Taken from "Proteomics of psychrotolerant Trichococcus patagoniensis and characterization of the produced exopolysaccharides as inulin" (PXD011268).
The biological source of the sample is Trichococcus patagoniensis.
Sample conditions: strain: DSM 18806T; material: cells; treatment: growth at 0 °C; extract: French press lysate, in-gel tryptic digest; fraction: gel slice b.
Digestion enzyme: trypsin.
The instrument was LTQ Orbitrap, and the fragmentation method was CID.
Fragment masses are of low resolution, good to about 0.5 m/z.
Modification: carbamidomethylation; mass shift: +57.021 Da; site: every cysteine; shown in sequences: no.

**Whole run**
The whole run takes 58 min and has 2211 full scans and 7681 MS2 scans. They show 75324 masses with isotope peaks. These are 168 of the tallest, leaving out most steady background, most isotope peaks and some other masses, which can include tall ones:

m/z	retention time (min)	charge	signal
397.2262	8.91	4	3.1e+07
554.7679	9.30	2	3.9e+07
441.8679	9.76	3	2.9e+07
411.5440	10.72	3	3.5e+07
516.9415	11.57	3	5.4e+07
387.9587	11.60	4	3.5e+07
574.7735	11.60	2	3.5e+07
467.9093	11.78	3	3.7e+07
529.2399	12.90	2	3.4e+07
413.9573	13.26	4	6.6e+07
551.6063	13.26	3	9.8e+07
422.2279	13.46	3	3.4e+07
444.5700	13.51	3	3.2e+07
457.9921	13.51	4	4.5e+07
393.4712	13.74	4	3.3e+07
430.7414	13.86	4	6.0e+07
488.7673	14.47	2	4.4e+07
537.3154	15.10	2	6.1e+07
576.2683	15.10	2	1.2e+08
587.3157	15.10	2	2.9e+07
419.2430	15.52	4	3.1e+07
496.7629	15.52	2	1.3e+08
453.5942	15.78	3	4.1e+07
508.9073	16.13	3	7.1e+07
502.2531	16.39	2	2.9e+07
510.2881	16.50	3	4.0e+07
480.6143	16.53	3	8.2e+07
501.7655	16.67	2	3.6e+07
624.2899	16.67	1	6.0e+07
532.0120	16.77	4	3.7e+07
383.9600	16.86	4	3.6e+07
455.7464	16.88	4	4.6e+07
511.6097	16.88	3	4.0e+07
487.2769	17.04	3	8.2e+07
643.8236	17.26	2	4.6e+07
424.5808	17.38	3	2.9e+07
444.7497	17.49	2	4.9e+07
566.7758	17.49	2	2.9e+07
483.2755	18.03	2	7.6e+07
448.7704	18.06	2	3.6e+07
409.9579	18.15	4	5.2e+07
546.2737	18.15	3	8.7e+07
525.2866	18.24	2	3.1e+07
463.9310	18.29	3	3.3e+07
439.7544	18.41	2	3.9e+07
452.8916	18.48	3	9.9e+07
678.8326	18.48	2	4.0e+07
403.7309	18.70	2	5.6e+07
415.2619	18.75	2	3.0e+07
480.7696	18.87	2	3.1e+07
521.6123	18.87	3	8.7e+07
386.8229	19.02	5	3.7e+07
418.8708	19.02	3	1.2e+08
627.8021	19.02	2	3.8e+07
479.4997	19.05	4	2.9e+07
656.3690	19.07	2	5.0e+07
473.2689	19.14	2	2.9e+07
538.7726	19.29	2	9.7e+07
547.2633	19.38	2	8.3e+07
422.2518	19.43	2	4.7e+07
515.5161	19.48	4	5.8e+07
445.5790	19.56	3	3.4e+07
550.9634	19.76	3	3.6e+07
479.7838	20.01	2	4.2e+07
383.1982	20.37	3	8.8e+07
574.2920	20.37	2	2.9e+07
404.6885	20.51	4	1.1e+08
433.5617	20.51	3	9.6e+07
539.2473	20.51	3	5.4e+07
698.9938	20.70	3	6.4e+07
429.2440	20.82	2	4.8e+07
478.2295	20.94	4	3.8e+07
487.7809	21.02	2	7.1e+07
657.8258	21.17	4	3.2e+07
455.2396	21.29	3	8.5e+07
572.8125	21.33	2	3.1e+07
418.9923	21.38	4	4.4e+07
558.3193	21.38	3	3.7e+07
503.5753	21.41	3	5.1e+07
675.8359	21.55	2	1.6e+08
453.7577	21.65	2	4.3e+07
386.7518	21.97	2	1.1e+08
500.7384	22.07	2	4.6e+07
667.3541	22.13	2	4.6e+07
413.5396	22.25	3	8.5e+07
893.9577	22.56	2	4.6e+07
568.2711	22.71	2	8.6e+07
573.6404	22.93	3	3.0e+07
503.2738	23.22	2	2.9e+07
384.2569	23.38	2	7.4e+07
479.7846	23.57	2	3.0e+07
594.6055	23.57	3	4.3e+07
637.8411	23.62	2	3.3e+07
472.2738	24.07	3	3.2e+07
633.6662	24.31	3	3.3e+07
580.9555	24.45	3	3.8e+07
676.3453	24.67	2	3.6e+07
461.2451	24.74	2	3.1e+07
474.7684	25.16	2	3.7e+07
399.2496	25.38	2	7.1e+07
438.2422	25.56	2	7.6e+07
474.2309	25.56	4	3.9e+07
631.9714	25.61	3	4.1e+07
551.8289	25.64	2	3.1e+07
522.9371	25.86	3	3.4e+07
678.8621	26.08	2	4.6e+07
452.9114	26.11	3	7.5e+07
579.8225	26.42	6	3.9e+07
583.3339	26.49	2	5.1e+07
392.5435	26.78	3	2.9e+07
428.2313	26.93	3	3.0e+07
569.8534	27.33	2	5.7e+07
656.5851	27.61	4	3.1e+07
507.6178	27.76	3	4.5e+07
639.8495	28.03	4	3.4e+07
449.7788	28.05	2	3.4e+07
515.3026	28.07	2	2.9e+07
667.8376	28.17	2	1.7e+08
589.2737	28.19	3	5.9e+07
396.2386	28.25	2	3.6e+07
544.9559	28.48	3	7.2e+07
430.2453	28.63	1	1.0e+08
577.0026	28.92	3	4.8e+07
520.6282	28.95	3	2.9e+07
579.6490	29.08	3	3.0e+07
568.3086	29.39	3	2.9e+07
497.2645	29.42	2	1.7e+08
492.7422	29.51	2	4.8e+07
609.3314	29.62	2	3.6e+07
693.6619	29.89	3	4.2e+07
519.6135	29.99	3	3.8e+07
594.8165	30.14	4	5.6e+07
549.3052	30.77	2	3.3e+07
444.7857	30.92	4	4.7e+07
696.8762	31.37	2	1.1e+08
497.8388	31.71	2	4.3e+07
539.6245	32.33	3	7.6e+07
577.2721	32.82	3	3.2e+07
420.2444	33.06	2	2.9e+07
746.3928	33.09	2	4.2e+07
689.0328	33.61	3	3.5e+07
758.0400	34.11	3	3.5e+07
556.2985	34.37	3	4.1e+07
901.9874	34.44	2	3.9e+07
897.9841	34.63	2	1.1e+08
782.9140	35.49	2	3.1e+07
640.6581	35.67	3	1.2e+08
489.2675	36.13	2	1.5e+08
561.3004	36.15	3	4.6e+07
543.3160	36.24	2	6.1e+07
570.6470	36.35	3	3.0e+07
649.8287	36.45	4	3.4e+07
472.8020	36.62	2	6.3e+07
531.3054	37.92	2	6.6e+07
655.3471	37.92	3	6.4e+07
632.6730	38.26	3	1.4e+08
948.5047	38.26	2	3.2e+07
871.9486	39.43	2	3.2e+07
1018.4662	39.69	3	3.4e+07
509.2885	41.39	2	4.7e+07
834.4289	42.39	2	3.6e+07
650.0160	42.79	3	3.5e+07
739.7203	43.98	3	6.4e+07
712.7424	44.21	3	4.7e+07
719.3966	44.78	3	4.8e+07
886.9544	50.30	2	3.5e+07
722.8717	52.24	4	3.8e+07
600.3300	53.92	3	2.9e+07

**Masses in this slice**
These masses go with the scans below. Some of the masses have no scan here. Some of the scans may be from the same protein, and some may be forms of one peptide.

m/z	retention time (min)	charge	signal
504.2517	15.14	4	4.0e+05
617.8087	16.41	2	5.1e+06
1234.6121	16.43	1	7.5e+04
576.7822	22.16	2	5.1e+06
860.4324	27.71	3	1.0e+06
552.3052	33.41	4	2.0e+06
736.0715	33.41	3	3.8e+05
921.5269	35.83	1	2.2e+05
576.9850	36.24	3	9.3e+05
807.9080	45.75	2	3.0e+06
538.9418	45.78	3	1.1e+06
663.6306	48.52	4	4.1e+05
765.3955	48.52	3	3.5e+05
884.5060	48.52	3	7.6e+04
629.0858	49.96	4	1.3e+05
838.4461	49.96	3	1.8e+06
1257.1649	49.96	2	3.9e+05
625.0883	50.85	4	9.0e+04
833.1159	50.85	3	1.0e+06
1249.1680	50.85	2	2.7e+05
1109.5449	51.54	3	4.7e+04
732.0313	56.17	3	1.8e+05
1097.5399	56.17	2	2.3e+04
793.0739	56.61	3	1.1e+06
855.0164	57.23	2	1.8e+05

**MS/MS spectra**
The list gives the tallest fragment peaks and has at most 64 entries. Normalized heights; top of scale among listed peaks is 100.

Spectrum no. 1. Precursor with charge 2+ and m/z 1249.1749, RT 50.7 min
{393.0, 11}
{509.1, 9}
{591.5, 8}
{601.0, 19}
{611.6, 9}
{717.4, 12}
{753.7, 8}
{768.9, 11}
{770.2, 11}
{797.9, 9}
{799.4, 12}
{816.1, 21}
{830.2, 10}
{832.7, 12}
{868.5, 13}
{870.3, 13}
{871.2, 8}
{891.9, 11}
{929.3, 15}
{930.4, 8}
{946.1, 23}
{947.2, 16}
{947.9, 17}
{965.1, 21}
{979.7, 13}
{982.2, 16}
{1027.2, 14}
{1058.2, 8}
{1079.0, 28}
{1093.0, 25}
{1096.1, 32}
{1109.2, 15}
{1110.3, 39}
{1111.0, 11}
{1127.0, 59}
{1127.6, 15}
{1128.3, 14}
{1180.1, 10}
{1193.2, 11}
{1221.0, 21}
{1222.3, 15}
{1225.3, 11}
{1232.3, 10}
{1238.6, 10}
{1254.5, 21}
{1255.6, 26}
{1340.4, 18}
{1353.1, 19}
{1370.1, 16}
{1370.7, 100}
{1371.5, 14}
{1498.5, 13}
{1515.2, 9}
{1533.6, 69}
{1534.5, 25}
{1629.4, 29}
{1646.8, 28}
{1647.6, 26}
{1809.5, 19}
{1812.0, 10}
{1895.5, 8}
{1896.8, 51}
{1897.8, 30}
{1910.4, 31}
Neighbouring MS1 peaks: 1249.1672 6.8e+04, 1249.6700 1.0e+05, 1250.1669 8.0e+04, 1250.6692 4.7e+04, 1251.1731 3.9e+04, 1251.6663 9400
ID: MNQQVSYLYQPYNPAILTLIK, confident, 99%
Source protein: Phosphoenolpyruvate-protein phosphotransferase (C8U37_10192, A0A2T5IR09)
Annotation: 868.5 y8, 982.2 y9, 1370.7 y12, 1533.6 y13, 1646.8 y14, 1896.8 y16, 601.0 b5, 1629.4 b13, 1910.4 b16, 946.1 b8-H2O, 1109.2 b9-H2O, 1110.3 b9-NH3, 1498.5 b12-NH3, 1371.5 y12 M+1, 1534.5 y13 M+1, 1897.8 y16 M+1

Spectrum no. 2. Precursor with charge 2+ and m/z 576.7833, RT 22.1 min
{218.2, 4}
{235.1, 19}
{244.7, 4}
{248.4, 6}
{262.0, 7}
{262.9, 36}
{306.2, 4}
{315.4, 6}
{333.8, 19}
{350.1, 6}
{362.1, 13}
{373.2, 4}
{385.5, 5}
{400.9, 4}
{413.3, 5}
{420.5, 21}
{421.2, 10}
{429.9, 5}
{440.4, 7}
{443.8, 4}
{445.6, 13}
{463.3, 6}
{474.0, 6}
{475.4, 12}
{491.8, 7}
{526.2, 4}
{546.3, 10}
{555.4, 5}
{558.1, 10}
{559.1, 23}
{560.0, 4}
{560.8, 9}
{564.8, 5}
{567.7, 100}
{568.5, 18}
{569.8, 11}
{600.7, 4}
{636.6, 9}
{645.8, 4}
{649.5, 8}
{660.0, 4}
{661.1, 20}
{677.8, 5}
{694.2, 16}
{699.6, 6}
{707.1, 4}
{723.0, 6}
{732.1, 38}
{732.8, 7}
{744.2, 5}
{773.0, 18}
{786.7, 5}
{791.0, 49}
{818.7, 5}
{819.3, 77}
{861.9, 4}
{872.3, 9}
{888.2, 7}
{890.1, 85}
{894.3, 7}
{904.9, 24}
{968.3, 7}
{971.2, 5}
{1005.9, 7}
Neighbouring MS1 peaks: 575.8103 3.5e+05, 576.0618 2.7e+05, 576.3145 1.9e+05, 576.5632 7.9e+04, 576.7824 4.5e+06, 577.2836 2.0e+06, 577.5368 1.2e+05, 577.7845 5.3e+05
ID: DFASADALNTK, confident, 99%
Source protein: Glucose-6-phosphate 1-dehydrogenase (zwf, A0A2T5ILC9)
Annotation: 362.1 y3, 546.3 y5, 661.1 y6, 732.1 y7, 819.3 y8, 890.1 y9, 445.6 y9²⁺, 262.9 b2, 333.8 b3, 791.0 b8, 872.3 y9-H2O, 474.0 b5-H2O, 660.0 b7-H2O, 888.2 b9-NH3, 235.1 a2, 567.7 parent-H2O²⁺

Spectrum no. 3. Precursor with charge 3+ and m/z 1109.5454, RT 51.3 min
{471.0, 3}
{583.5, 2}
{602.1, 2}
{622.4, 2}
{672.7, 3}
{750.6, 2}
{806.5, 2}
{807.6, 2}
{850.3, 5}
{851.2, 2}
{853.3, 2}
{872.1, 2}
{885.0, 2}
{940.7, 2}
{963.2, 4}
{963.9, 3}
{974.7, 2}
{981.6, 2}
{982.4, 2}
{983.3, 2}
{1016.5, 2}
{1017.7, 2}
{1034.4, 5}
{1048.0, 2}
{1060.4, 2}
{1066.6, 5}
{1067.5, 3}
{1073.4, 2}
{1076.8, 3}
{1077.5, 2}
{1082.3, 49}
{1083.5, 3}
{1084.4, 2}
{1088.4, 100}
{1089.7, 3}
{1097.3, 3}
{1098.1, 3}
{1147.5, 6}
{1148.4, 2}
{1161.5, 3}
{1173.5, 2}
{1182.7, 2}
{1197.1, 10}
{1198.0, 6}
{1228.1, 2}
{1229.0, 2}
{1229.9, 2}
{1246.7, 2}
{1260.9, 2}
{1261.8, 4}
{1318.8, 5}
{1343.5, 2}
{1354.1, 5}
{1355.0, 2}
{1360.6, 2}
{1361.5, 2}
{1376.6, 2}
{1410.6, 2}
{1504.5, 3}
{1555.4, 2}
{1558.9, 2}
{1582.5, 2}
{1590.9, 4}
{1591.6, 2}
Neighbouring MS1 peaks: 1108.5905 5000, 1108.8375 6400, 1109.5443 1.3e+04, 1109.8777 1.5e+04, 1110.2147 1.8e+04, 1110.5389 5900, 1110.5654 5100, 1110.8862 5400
ID: EM[Oxidation]ETLADKAINECTTVEEVIALVEEM[Oxidation]KAK, confident, 99%
Source protein: Phosphoenolpyruvate-protein phosphotransferase (C8U37_10192, A0A2T5IR09)
Annotation: 622.4 y5, 850.3 y7, 963.2 y8, 1034.4 y9, 1147.5 y10, 1246.7 y11, 1161.5 y20²⁺, 1197.1 y21²⁺, 1318.8 y23²⁺, 1354.1 y24²⁺, 1410.6 y25²⁺, 1182.7 b21²⁺, 1082.3 b19-NH3²⁺, 1173.5 b21-H2O²⁺, 851.2 y7 M+1, 1148.4 y10 M+1

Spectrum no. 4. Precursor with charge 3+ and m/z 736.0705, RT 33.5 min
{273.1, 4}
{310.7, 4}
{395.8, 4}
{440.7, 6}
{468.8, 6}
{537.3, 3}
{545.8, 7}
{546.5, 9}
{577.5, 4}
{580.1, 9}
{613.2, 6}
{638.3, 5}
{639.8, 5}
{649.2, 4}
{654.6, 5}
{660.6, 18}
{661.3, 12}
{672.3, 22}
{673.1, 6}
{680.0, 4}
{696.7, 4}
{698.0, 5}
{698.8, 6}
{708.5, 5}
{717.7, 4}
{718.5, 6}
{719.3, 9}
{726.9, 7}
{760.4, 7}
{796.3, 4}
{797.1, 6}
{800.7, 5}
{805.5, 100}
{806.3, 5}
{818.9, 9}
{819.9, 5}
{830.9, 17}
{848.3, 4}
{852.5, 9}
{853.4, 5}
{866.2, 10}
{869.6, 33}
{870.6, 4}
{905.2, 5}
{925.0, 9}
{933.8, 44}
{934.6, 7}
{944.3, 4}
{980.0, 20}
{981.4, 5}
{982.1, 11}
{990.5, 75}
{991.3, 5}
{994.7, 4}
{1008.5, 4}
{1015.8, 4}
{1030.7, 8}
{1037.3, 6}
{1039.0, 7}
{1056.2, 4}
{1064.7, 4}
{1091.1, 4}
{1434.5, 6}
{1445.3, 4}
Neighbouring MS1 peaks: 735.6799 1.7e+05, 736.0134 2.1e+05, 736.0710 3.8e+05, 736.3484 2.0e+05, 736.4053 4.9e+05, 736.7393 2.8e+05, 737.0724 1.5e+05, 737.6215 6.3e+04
ID: LIIEKPFGRDFASADALNTK, confident, 99%
Source protein: Glucose-6-phosphate 1-dehydrogenase (zwf, A0A2T5ILC9)
Annotation: 546.5 y5, 805.5 y15²⁺, 869.6 y16²⁺, 580.1 y16³⁺, 933.8 y17²⁺, 990.5 y18²⁺, 830.9 b15²⁺, 866.2 b16²⁺, 980.0 b18²⁺, 1030.7 b19²⁺, 925.0 y17-H2O²⁺

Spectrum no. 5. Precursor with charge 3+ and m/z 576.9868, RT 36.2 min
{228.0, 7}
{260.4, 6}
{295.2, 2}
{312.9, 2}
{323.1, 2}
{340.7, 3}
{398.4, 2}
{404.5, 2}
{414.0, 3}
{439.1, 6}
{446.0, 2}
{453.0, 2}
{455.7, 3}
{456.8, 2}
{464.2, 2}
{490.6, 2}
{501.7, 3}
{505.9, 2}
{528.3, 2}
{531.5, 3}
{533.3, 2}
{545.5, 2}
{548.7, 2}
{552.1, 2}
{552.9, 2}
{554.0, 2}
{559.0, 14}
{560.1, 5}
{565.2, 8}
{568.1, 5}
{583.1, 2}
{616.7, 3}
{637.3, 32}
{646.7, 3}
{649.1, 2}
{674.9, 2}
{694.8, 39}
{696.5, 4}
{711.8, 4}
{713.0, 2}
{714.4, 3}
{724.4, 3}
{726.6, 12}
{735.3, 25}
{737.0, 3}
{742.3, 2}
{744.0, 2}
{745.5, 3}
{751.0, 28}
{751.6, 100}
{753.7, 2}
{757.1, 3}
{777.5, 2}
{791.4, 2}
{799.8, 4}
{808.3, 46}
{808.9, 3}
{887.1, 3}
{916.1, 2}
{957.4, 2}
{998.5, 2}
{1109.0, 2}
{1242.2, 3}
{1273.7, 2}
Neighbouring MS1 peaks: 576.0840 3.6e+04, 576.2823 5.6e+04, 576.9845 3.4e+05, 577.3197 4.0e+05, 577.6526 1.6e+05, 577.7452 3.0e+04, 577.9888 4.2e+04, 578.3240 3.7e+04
ID: INLDGSIEDVAVKDLK, confident, 99%
Source protein: Cd2+/Zn2+-exporting ATPase (C8U37_105125, A0A2T5IN32)
Annotation: 565.2 y10²⁺, 637.3 y12²⁺, 694.8 y13²⁺, 751.6 y14²⁺, 808.3 y15²⁺, 228.0 b2, 957.4 b9, 735.3 b14²⁺, 998.5 y9-H2O, 323.1 b3-H2O, 439.1 b4-NH3, 583.1 b6-NH3, 726.6 b14-H2O²⁺ or b14-NH3²⁺

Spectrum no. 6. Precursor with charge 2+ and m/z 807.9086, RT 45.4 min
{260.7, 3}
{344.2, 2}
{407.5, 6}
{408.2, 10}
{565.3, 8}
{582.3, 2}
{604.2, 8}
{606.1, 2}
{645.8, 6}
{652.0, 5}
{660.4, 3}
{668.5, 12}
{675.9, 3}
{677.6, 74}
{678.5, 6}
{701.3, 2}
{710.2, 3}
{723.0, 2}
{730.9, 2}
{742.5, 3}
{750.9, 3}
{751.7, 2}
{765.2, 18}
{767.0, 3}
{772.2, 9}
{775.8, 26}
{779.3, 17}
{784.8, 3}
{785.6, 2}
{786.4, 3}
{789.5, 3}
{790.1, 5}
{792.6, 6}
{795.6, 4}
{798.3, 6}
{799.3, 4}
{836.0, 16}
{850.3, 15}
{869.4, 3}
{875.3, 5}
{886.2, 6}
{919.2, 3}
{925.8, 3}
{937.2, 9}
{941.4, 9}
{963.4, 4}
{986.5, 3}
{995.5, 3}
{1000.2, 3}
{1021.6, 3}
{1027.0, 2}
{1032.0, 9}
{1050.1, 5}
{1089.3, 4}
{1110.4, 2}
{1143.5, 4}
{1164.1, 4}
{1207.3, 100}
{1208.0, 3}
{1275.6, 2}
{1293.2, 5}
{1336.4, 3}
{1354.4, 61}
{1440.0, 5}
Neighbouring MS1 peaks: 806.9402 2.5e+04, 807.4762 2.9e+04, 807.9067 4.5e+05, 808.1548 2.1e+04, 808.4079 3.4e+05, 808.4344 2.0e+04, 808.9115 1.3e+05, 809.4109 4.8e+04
ID: IM[Oxidation]FPM[Oxidation]IATLNEFR, confident, 99%
Source protein: Phosphoenolpyruvate-protein phosphotransferase (C8U37_10192, A0A2T5IR09)
Annotation: 565.3 y4, 779.3 y6, 850.3 y7, 963.4 y8, 1110.4 y9, 1207.3 y10, 604.2 y10²⁺, 1354.4 y11, 677.6 y11²⁺, 408.2 b3, 652.0 b5, 765.2 b6, 836.0 b7, 937.2 b8, 1336.4 y11-H2O, 919.2 b8-H2O

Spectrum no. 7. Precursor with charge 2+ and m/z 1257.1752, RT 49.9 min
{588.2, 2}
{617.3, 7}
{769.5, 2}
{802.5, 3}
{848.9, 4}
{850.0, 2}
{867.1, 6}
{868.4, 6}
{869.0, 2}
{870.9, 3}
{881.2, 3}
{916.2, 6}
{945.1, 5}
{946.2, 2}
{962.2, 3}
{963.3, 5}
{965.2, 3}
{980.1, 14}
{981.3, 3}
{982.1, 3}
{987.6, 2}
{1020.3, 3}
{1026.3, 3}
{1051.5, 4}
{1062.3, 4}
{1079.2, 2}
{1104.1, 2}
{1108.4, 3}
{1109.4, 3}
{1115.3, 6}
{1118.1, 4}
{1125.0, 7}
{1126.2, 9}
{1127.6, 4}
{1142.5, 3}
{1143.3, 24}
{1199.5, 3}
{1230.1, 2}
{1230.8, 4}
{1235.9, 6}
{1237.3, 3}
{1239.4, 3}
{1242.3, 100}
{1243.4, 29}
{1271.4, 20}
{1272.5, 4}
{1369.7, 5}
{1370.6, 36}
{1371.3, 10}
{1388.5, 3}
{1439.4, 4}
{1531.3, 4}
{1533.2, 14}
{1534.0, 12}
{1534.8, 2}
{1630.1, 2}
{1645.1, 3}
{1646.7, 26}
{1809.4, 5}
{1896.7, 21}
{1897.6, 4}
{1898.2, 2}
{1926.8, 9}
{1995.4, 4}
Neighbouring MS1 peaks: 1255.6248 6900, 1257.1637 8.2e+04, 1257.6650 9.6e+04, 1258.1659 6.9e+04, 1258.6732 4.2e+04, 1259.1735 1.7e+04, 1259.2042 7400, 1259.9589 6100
Relative to scan 1, this peptide measures about 16.00 Da heavier. Recurring here: that scan's y8, y12, y14 and y16. Shifted by that mass: scan 1's b5 to 617.3, b16 to 1926.8.
ID: M[Oxidation]NQQVSYLYQPYNPAILTLIK, confident, 99%
Source protein: Phosphoenolpyruvate-protein phosphotransferase (C8U37_10192, A0A2T5IR09)
Annotation: 868.4 y8, 1242.3 y11, 1370.6 y12, 1646.7 y14, 1896.7 y16, 617.3 b5, 867.1 b7, 980.1 b8, 1143.3 b9, 1271.4 b10, 1531.3 b12, 1926.8 b16, 1127.6 y10-H2O, 962.2 b8-H2O, 963.3 b8-NH3, 1126.2 b9-NH3, 1115.3 a9, 981.3 b8 M+1, 1243.4 y11 M+1, 1272.5 b10 M+1, 1897.6 y16 M+1

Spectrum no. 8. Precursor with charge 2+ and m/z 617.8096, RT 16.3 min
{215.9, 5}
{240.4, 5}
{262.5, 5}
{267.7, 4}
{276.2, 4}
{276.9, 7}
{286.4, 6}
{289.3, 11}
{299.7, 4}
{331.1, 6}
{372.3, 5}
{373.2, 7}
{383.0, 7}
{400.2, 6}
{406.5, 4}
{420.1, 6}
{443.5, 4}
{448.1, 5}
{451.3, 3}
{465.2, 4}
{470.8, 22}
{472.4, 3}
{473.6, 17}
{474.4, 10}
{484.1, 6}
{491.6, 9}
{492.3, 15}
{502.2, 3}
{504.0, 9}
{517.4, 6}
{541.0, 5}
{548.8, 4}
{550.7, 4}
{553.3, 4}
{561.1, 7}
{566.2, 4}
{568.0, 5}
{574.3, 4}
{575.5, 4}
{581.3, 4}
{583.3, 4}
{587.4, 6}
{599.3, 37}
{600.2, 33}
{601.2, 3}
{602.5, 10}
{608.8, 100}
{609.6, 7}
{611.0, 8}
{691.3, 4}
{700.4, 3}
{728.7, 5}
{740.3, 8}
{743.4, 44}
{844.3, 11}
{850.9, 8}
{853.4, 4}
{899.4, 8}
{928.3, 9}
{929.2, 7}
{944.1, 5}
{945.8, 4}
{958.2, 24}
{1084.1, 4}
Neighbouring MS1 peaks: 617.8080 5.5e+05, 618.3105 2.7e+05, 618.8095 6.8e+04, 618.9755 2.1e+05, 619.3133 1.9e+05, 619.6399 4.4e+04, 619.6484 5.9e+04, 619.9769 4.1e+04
ID: LYNTPEEVNR, confident, 99%
Source protein: Glucose-6-phosphate 1-dehydrogenase (zwf, A0A2T5ILC9)
Annotation: 289.3 y2, 743.4 y6, 844.3 y7, 958.2 y8, 492.3 b4, 470.8 y8-H2O²⁺, 373.2 b3-H2O, 700.4 b6-H2O, 928.3 b8-H2O, 608.8 parent-H2O²⁺, 929.2 b8-H2O M+1

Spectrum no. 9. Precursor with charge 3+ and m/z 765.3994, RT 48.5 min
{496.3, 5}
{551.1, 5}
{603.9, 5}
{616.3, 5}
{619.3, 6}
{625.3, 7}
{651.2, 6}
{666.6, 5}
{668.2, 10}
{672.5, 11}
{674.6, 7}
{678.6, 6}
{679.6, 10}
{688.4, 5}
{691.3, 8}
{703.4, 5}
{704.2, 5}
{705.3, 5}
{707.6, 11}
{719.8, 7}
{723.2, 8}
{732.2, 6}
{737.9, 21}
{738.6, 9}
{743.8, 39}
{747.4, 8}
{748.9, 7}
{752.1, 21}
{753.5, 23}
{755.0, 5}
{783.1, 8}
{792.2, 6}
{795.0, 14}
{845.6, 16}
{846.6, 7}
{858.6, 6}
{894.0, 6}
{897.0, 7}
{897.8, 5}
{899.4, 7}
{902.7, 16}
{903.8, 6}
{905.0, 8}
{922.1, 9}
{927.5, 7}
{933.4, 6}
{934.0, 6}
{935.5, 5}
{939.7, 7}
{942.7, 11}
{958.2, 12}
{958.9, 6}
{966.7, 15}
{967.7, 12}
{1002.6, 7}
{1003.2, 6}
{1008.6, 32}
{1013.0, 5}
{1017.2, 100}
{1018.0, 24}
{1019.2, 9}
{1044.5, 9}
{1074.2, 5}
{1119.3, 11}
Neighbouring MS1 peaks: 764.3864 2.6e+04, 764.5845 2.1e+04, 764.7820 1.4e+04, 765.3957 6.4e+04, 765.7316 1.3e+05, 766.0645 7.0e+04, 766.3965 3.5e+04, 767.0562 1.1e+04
ID: M[Oxidation]ITQNTALFTIFGATGDLAHR, confident, 99%
Source protein: Glucose-6-phosphate 1-dehydrogenase (zwf, A0A2T5ILC9)
Annotation: 496.3 y4, 668.2 y6, 1044.5 y10, 703.4 y13²⁺, 1017.2 y19²⁺, 1074.2 y20²⁺, 705.3 b6, 958.2 y18-H2O²⁺, 1008.6 y19-H2O²⁺ or a9

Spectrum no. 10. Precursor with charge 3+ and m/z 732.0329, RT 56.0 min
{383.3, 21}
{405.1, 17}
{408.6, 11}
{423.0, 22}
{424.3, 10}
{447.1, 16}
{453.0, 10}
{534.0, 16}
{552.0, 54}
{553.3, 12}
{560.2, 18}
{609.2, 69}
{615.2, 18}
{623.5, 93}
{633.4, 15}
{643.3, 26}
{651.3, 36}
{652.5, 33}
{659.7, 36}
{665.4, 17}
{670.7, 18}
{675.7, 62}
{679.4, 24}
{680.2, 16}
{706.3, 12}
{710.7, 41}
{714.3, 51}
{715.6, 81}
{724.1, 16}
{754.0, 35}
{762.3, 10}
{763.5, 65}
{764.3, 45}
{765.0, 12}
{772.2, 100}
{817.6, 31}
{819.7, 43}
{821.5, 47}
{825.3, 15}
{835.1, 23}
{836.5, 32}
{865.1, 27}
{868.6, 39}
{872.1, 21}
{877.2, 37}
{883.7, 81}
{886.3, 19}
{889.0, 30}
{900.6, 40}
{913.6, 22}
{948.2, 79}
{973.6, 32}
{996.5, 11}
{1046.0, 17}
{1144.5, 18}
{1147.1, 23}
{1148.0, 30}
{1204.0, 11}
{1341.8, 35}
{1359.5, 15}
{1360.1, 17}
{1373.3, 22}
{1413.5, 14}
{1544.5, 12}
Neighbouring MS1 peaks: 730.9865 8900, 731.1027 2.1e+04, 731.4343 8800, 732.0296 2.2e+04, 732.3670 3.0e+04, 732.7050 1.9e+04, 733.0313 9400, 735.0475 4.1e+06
ID: AINECTTVEEVIALVEEM[Oxidation]K, confident, 99%
Source protein: Phosphoenolpyruvate-protein phosphotransferase (C8U37_10192, A0A2T5IR09)
Annotation: 423.0 y3, 552.0 y4, 651.3 y5, 835.1 y7, 883.7 y15²⁺, 623.5 b11²⁺, 1359.5 b12, 715.6 b13²⁺, 821.5 b15²⁺, 886.3 b16²⁺, 405.1 y3-H2O, 996.5 y17-H2O²⁺, 763.5 b14-H2O²⁺, 560.2 a5, 772.2 b14²⁺ or b7-H2O, 948.2 y8 or y16²⁺

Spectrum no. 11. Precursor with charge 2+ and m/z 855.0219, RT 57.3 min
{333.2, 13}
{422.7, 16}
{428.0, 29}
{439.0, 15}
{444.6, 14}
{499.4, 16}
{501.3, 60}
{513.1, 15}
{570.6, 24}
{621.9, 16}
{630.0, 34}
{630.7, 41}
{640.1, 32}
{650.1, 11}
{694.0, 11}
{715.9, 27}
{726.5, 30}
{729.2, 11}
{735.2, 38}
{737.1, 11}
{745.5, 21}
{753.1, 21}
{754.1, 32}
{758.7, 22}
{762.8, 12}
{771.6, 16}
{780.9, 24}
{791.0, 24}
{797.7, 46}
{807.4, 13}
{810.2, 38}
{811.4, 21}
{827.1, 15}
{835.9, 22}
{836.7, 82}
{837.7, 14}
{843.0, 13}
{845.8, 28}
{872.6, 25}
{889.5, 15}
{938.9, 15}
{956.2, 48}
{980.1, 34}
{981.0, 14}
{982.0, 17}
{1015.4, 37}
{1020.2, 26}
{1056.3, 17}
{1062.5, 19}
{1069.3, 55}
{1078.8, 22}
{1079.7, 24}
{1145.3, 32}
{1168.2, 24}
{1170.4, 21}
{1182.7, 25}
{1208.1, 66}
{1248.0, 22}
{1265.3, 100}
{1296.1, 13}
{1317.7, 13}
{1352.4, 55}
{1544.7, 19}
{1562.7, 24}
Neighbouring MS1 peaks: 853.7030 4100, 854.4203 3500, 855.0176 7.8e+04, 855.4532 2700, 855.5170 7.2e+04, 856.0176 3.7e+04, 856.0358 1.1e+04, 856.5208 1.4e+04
ID: no peptide assigned

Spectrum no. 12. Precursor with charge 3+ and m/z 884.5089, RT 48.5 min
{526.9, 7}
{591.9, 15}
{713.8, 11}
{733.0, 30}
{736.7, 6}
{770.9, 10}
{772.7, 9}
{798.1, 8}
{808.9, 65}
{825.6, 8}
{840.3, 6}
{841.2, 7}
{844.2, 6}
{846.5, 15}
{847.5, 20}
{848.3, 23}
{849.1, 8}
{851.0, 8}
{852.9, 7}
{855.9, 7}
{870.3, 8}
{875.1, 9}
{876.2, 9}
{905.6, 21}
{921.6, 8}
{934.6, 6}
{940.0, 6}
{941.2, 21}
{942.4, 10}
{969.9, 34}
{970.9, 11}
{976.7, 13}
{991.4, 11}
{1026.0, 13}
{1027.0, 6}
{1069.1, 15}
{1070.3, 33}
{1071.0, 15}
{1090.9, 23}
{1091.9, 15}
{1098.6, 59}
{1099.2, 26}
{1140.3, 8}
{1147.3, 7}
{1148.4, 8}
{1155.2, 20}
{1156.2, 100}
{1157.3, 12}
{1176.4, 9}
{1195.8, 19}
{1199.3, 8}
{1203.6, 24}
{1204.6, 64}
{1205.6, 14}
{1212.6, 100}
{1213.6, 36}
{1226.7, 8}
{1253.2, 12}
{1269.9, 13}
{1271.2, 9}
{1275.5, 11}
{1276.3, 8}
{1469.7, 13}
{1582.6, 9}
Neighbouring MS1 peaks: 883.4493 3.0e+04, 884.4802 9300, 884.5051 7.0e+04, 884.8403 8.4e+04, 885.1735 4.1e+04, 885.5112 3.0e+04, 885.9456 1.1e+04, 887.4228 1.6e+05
Relative to scan 5, the neutral mass is about 922.57 Da heavier. Shifted by that mass, divided by the ion's charge: that scan's y13²⁺ to 1156.2 (y22²⁺ here), y14²⁺ to 1212.6 (y23²⁺ here), y15²⁺ to 1269.9 (y24²⁺ here).
ID: INLDGSIEDVAVKDLKVGDTLLVPK, confident, 99%
Source protein: Cd2+/Zn2+-exporting ATPase (C8U37_105125, A0A2T5IN32)
Annotation: 591.9 y11²⁺, 848.3 y16²⁺, 969.9 y18²⁺, 1070.3 y20²⁺, 1156.2 y22²⁺, 1212.6 y23²⁺, 808.9 y23³⁺, 1269.9 y24²⁺, 1226.7 b12, 1469.7 b14, 1582.6 b15, 855.9 b16²⁺, 991.4 b19²⁺, 1155.2 b22²⁺, 1204.6 b23²⁺, 1253.2 b24²⁺, 1147.3 y22-H2O²⁺, 1195.8 b23-H2O²⁺, 713.8 y13²⁺ or y20³⁺, 733.0 y21³⁺ or b21³⁺, 905.6 y17²⁺ or b17²⁺, 1098.6 b21²⁺ or y21²⁺

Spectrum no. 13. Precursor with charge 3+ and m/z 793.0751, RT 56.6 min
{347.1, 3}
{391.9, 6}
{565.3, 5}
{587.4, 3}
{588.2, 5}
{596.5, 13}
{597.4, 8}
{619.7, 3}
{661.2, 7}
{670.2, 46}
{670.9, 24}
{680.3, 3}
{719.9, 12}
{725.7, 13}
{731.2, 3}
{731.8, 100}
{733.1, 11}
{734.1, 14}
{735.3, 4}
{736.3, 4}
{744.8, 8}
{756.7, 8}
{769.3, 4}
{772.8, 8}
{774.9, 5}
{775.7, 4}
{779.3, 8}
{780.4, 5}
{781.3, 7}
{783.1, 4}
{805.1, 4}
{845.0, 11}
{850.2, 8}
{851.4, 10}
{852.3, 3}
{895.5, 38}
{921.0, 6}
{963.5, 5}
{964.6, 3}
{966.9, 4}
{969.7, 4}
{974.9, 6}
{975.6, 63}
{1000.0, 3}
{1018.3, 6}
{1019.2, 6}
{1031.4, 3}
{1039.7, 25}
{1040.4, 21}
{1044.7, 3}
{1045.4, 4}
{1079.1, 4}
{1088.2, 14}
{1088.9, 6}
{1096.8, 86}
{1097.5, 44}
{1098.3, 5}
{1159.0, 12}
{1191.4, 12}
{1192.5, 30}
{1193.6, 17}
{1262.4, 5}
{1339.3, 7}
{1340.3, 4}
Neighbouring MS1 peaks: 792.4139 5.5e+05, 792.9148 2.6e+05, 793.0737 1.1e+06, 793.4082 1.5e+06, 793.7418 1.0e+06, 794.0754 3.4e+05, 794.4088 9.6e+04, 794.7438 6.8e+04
ID: AINECTTVEEVIALVEEMKAK, fairly confident, 90%
Source protein: Phosphoenolpyruvate-protein phosphotransferase (C8U37_10192, A0A2T5IR09)
Annotation: 845.0 y15²⁺, 895.5 y16²⁺, 975.6 y17²⁺, 1040.4 y18²⁺, 1096.8 y19²⁺, 731.8 y19³⁺, 588.2 b5, 772.8 b14²⁺, 1088.2 y19-H2O²⁺

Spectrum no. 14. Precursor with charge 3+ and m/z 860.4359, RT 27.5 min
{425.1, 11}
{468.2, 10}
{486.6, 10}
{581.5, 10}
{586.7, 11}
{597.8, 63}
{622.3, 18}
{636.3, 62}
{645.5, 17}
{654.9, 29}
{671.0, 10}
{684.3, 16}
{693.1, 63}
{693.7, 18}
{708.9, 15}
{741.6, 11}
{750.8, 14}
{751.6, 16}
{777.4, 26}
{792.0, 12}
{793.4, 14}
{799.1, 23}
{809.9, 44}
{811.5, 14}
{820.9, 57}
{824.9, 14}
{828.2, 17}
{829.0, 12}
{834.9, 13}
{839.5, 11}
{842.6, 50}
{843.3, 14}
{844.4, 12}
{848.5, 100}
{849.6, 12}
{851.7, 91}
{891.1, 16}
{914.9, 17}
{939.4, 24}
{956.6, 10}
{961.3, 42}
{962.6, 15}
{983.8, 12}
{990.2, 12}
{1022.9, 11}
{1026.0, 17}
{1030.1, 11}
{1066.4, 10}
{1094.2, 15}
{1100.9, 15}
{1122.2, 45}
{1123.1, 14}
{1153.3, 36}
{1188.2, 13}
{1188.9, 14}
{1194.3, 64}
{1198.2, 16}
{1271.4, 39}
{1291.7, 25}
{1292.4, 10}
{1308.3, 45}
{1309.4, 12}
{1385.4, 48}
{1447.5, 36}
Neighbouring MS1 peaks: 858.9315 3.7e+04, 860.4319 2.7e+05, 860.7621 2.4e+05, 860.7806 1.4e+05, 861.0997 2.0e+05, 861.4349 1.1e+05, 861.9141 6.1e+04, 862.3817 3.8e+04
ID: ALQAYREEPNVNPASSTETFVAGK, confident, 99%
Source protein: Glucose-6-phosphate 1-dehydrogenase (zwf, A0A2T5ILC9)
Annotation: 622.3 y6, 1194.3 y12, 597.8 y12²⁺, 1308.3 y13, 654.9 y13²⁺, 809.9 y16²⁺, 1198.2 y22²⁺, 799.1 y22³⁺, 961.3 b8, 586.7 b10²⁺, 1271.4 b11, 636.3 b11²⁺, 1385.4 b12, 693.1 b12²⁺, 741.6 b13²⁺, 777.4 b14²⁺, 820.9 b15²⁺, 914.9 b17²⁺, 1030.1 b19²⁺, 1153.3 b21²⁺, 684.3 b12-H2O²⁺, 939.4 y9 or y18²⁺, 1188.9 b22²⁺ or y22-H2O²⁺, 1309.4 y13 M+1

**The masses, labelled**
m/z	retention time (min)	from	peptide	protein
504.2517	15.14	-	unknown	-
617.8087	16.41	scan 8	LYNTPEEVNR	zwf
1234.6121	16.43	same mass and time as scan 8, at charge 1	LYNTPEEVNR	zwf
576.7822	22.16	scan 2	DFASADALNTK	zwf
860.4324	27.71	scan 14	ALQAYREEPNVNPASSTETFVAGK	zwf
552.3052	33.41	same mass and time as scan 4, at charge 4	LIIEKPFGRDFASADALNTK	zwf
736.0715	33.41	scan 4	LIIEKPFGRDFASADALNTK	zwf
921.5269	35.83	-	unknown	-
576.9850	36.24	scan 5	INLDGSIEDVAVKDLK	Cd2+/Zn2+-exporting ATPase (A0A2T5IN32)
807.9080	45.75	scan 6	IM[Oxidation]FPM[Oxidation]IATLNEFR	Phosphoenolpyruvate-protein phosphotransferase (A0A2T5IR09)
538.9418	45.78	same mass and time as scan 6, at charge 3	IM[Oxidation]FPM[Oxidation]IATLNEFR	Phosphoenolpyruvate-protein phosphotransferase (A0A2T5IR09)
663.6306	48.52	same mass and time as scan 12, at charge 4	INLDGSIEDVAVKDLKVGDTLLVPK	Cd2+/Zn2+-exporting ATPase (A0A2T5IN32)
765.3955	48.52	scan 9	M[Oxidation]ITQNTALFTIFGATGDLAHR	zwf
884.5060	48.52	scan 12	INLDGSIEDVAVKDLKVGDTLLVPK	Cd2+/Zn2+-exporting ATPase (A0A2T5IN32)
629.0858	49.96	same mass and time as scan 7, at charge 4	M[Oxidation]NQQVSYLYQPYNPAILTLIK	Phosphoenolpyruvate-protein phosphotransferase (A0A2T5IR09)
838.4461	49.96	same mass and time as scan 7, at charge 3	M[Oxidation]NQQVSYLYQPYNPAILTLIK	Phosphoenolpyruvate-protein phosphotransferase (A0A2T5IR09)
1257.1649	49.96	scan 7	M[Oxidation]NQQVSYLYQPYNPAILTLIK	Phosphoenolpyruvate-protein phosphotransferase (A0A2T5IR09)
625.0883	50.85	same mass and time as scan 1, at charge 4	MNQQVSYLYQPYNPAILTLIK	Phosphoenolpyruvate-protein phosphotransferase (A0A2T5IR09)
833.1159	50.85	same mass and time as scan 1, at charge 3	MNQQVSYLYQPYNPAILTLIK	Phosphoenolpyruvate-protein phosphotransferase (A0A2T5IR09)
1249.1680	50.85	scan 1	MNQQVSYLYQPYNPAILTLIK	Phosphoenolpyruvate-protein phosphotransferase (A0A2T5IR09)
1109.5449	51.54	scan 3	EM[Oxidation]ETLADKAINECTTVEEVIALVEEM[Oxidation]KAK	Phosphoenolpyruvate-protein phosphotransferase (A0A2T5IR09)
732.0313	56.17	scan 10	AINECTTVEEVIALVEEM[Oxidation]K	Phosphoenolpyruvate-protein phosphotransferase (A0A2T5IR09)
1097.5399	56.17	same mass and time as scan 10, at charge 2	AINECTTVEEVIALVEEM[Oxidation]K	Phosphoenolpyruvate-protein phosphotransferase (A0A2T5IR09)
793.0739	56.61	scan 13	AINECTTVEEVIALVEEMKAK	Phosphoenolpyruvate-protein phosphotransferase (A0A2T5IR09)
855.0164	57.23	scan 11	unknown	-

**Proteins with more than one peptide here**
- Scans 1, 3, 6, 7, 10 and 13: 5 peptides of Phosphoenolpyruvate-protein phosphotransferase (C8U37_10192, A0A2T5IR09). These scans cover residues 390-402, 468-488 and 546-574 of its 577 residues.
- Scans 2, 4, 8, 9 and 14: 5 peptides of Glucose-6-phosphate 1-dehydrogenase (zwf, A0A2T5ILC9). These scans cover residues 1-21, 145-164, 275-284 and 298-321 of its 506 residues.
- Scans 5 and 12: 2 peptides of Cd2+/Zn2+-exporting ATPase (C8U37_105125, A0A2T5IN32). These scans cover residues 125-149 of its 647 residues.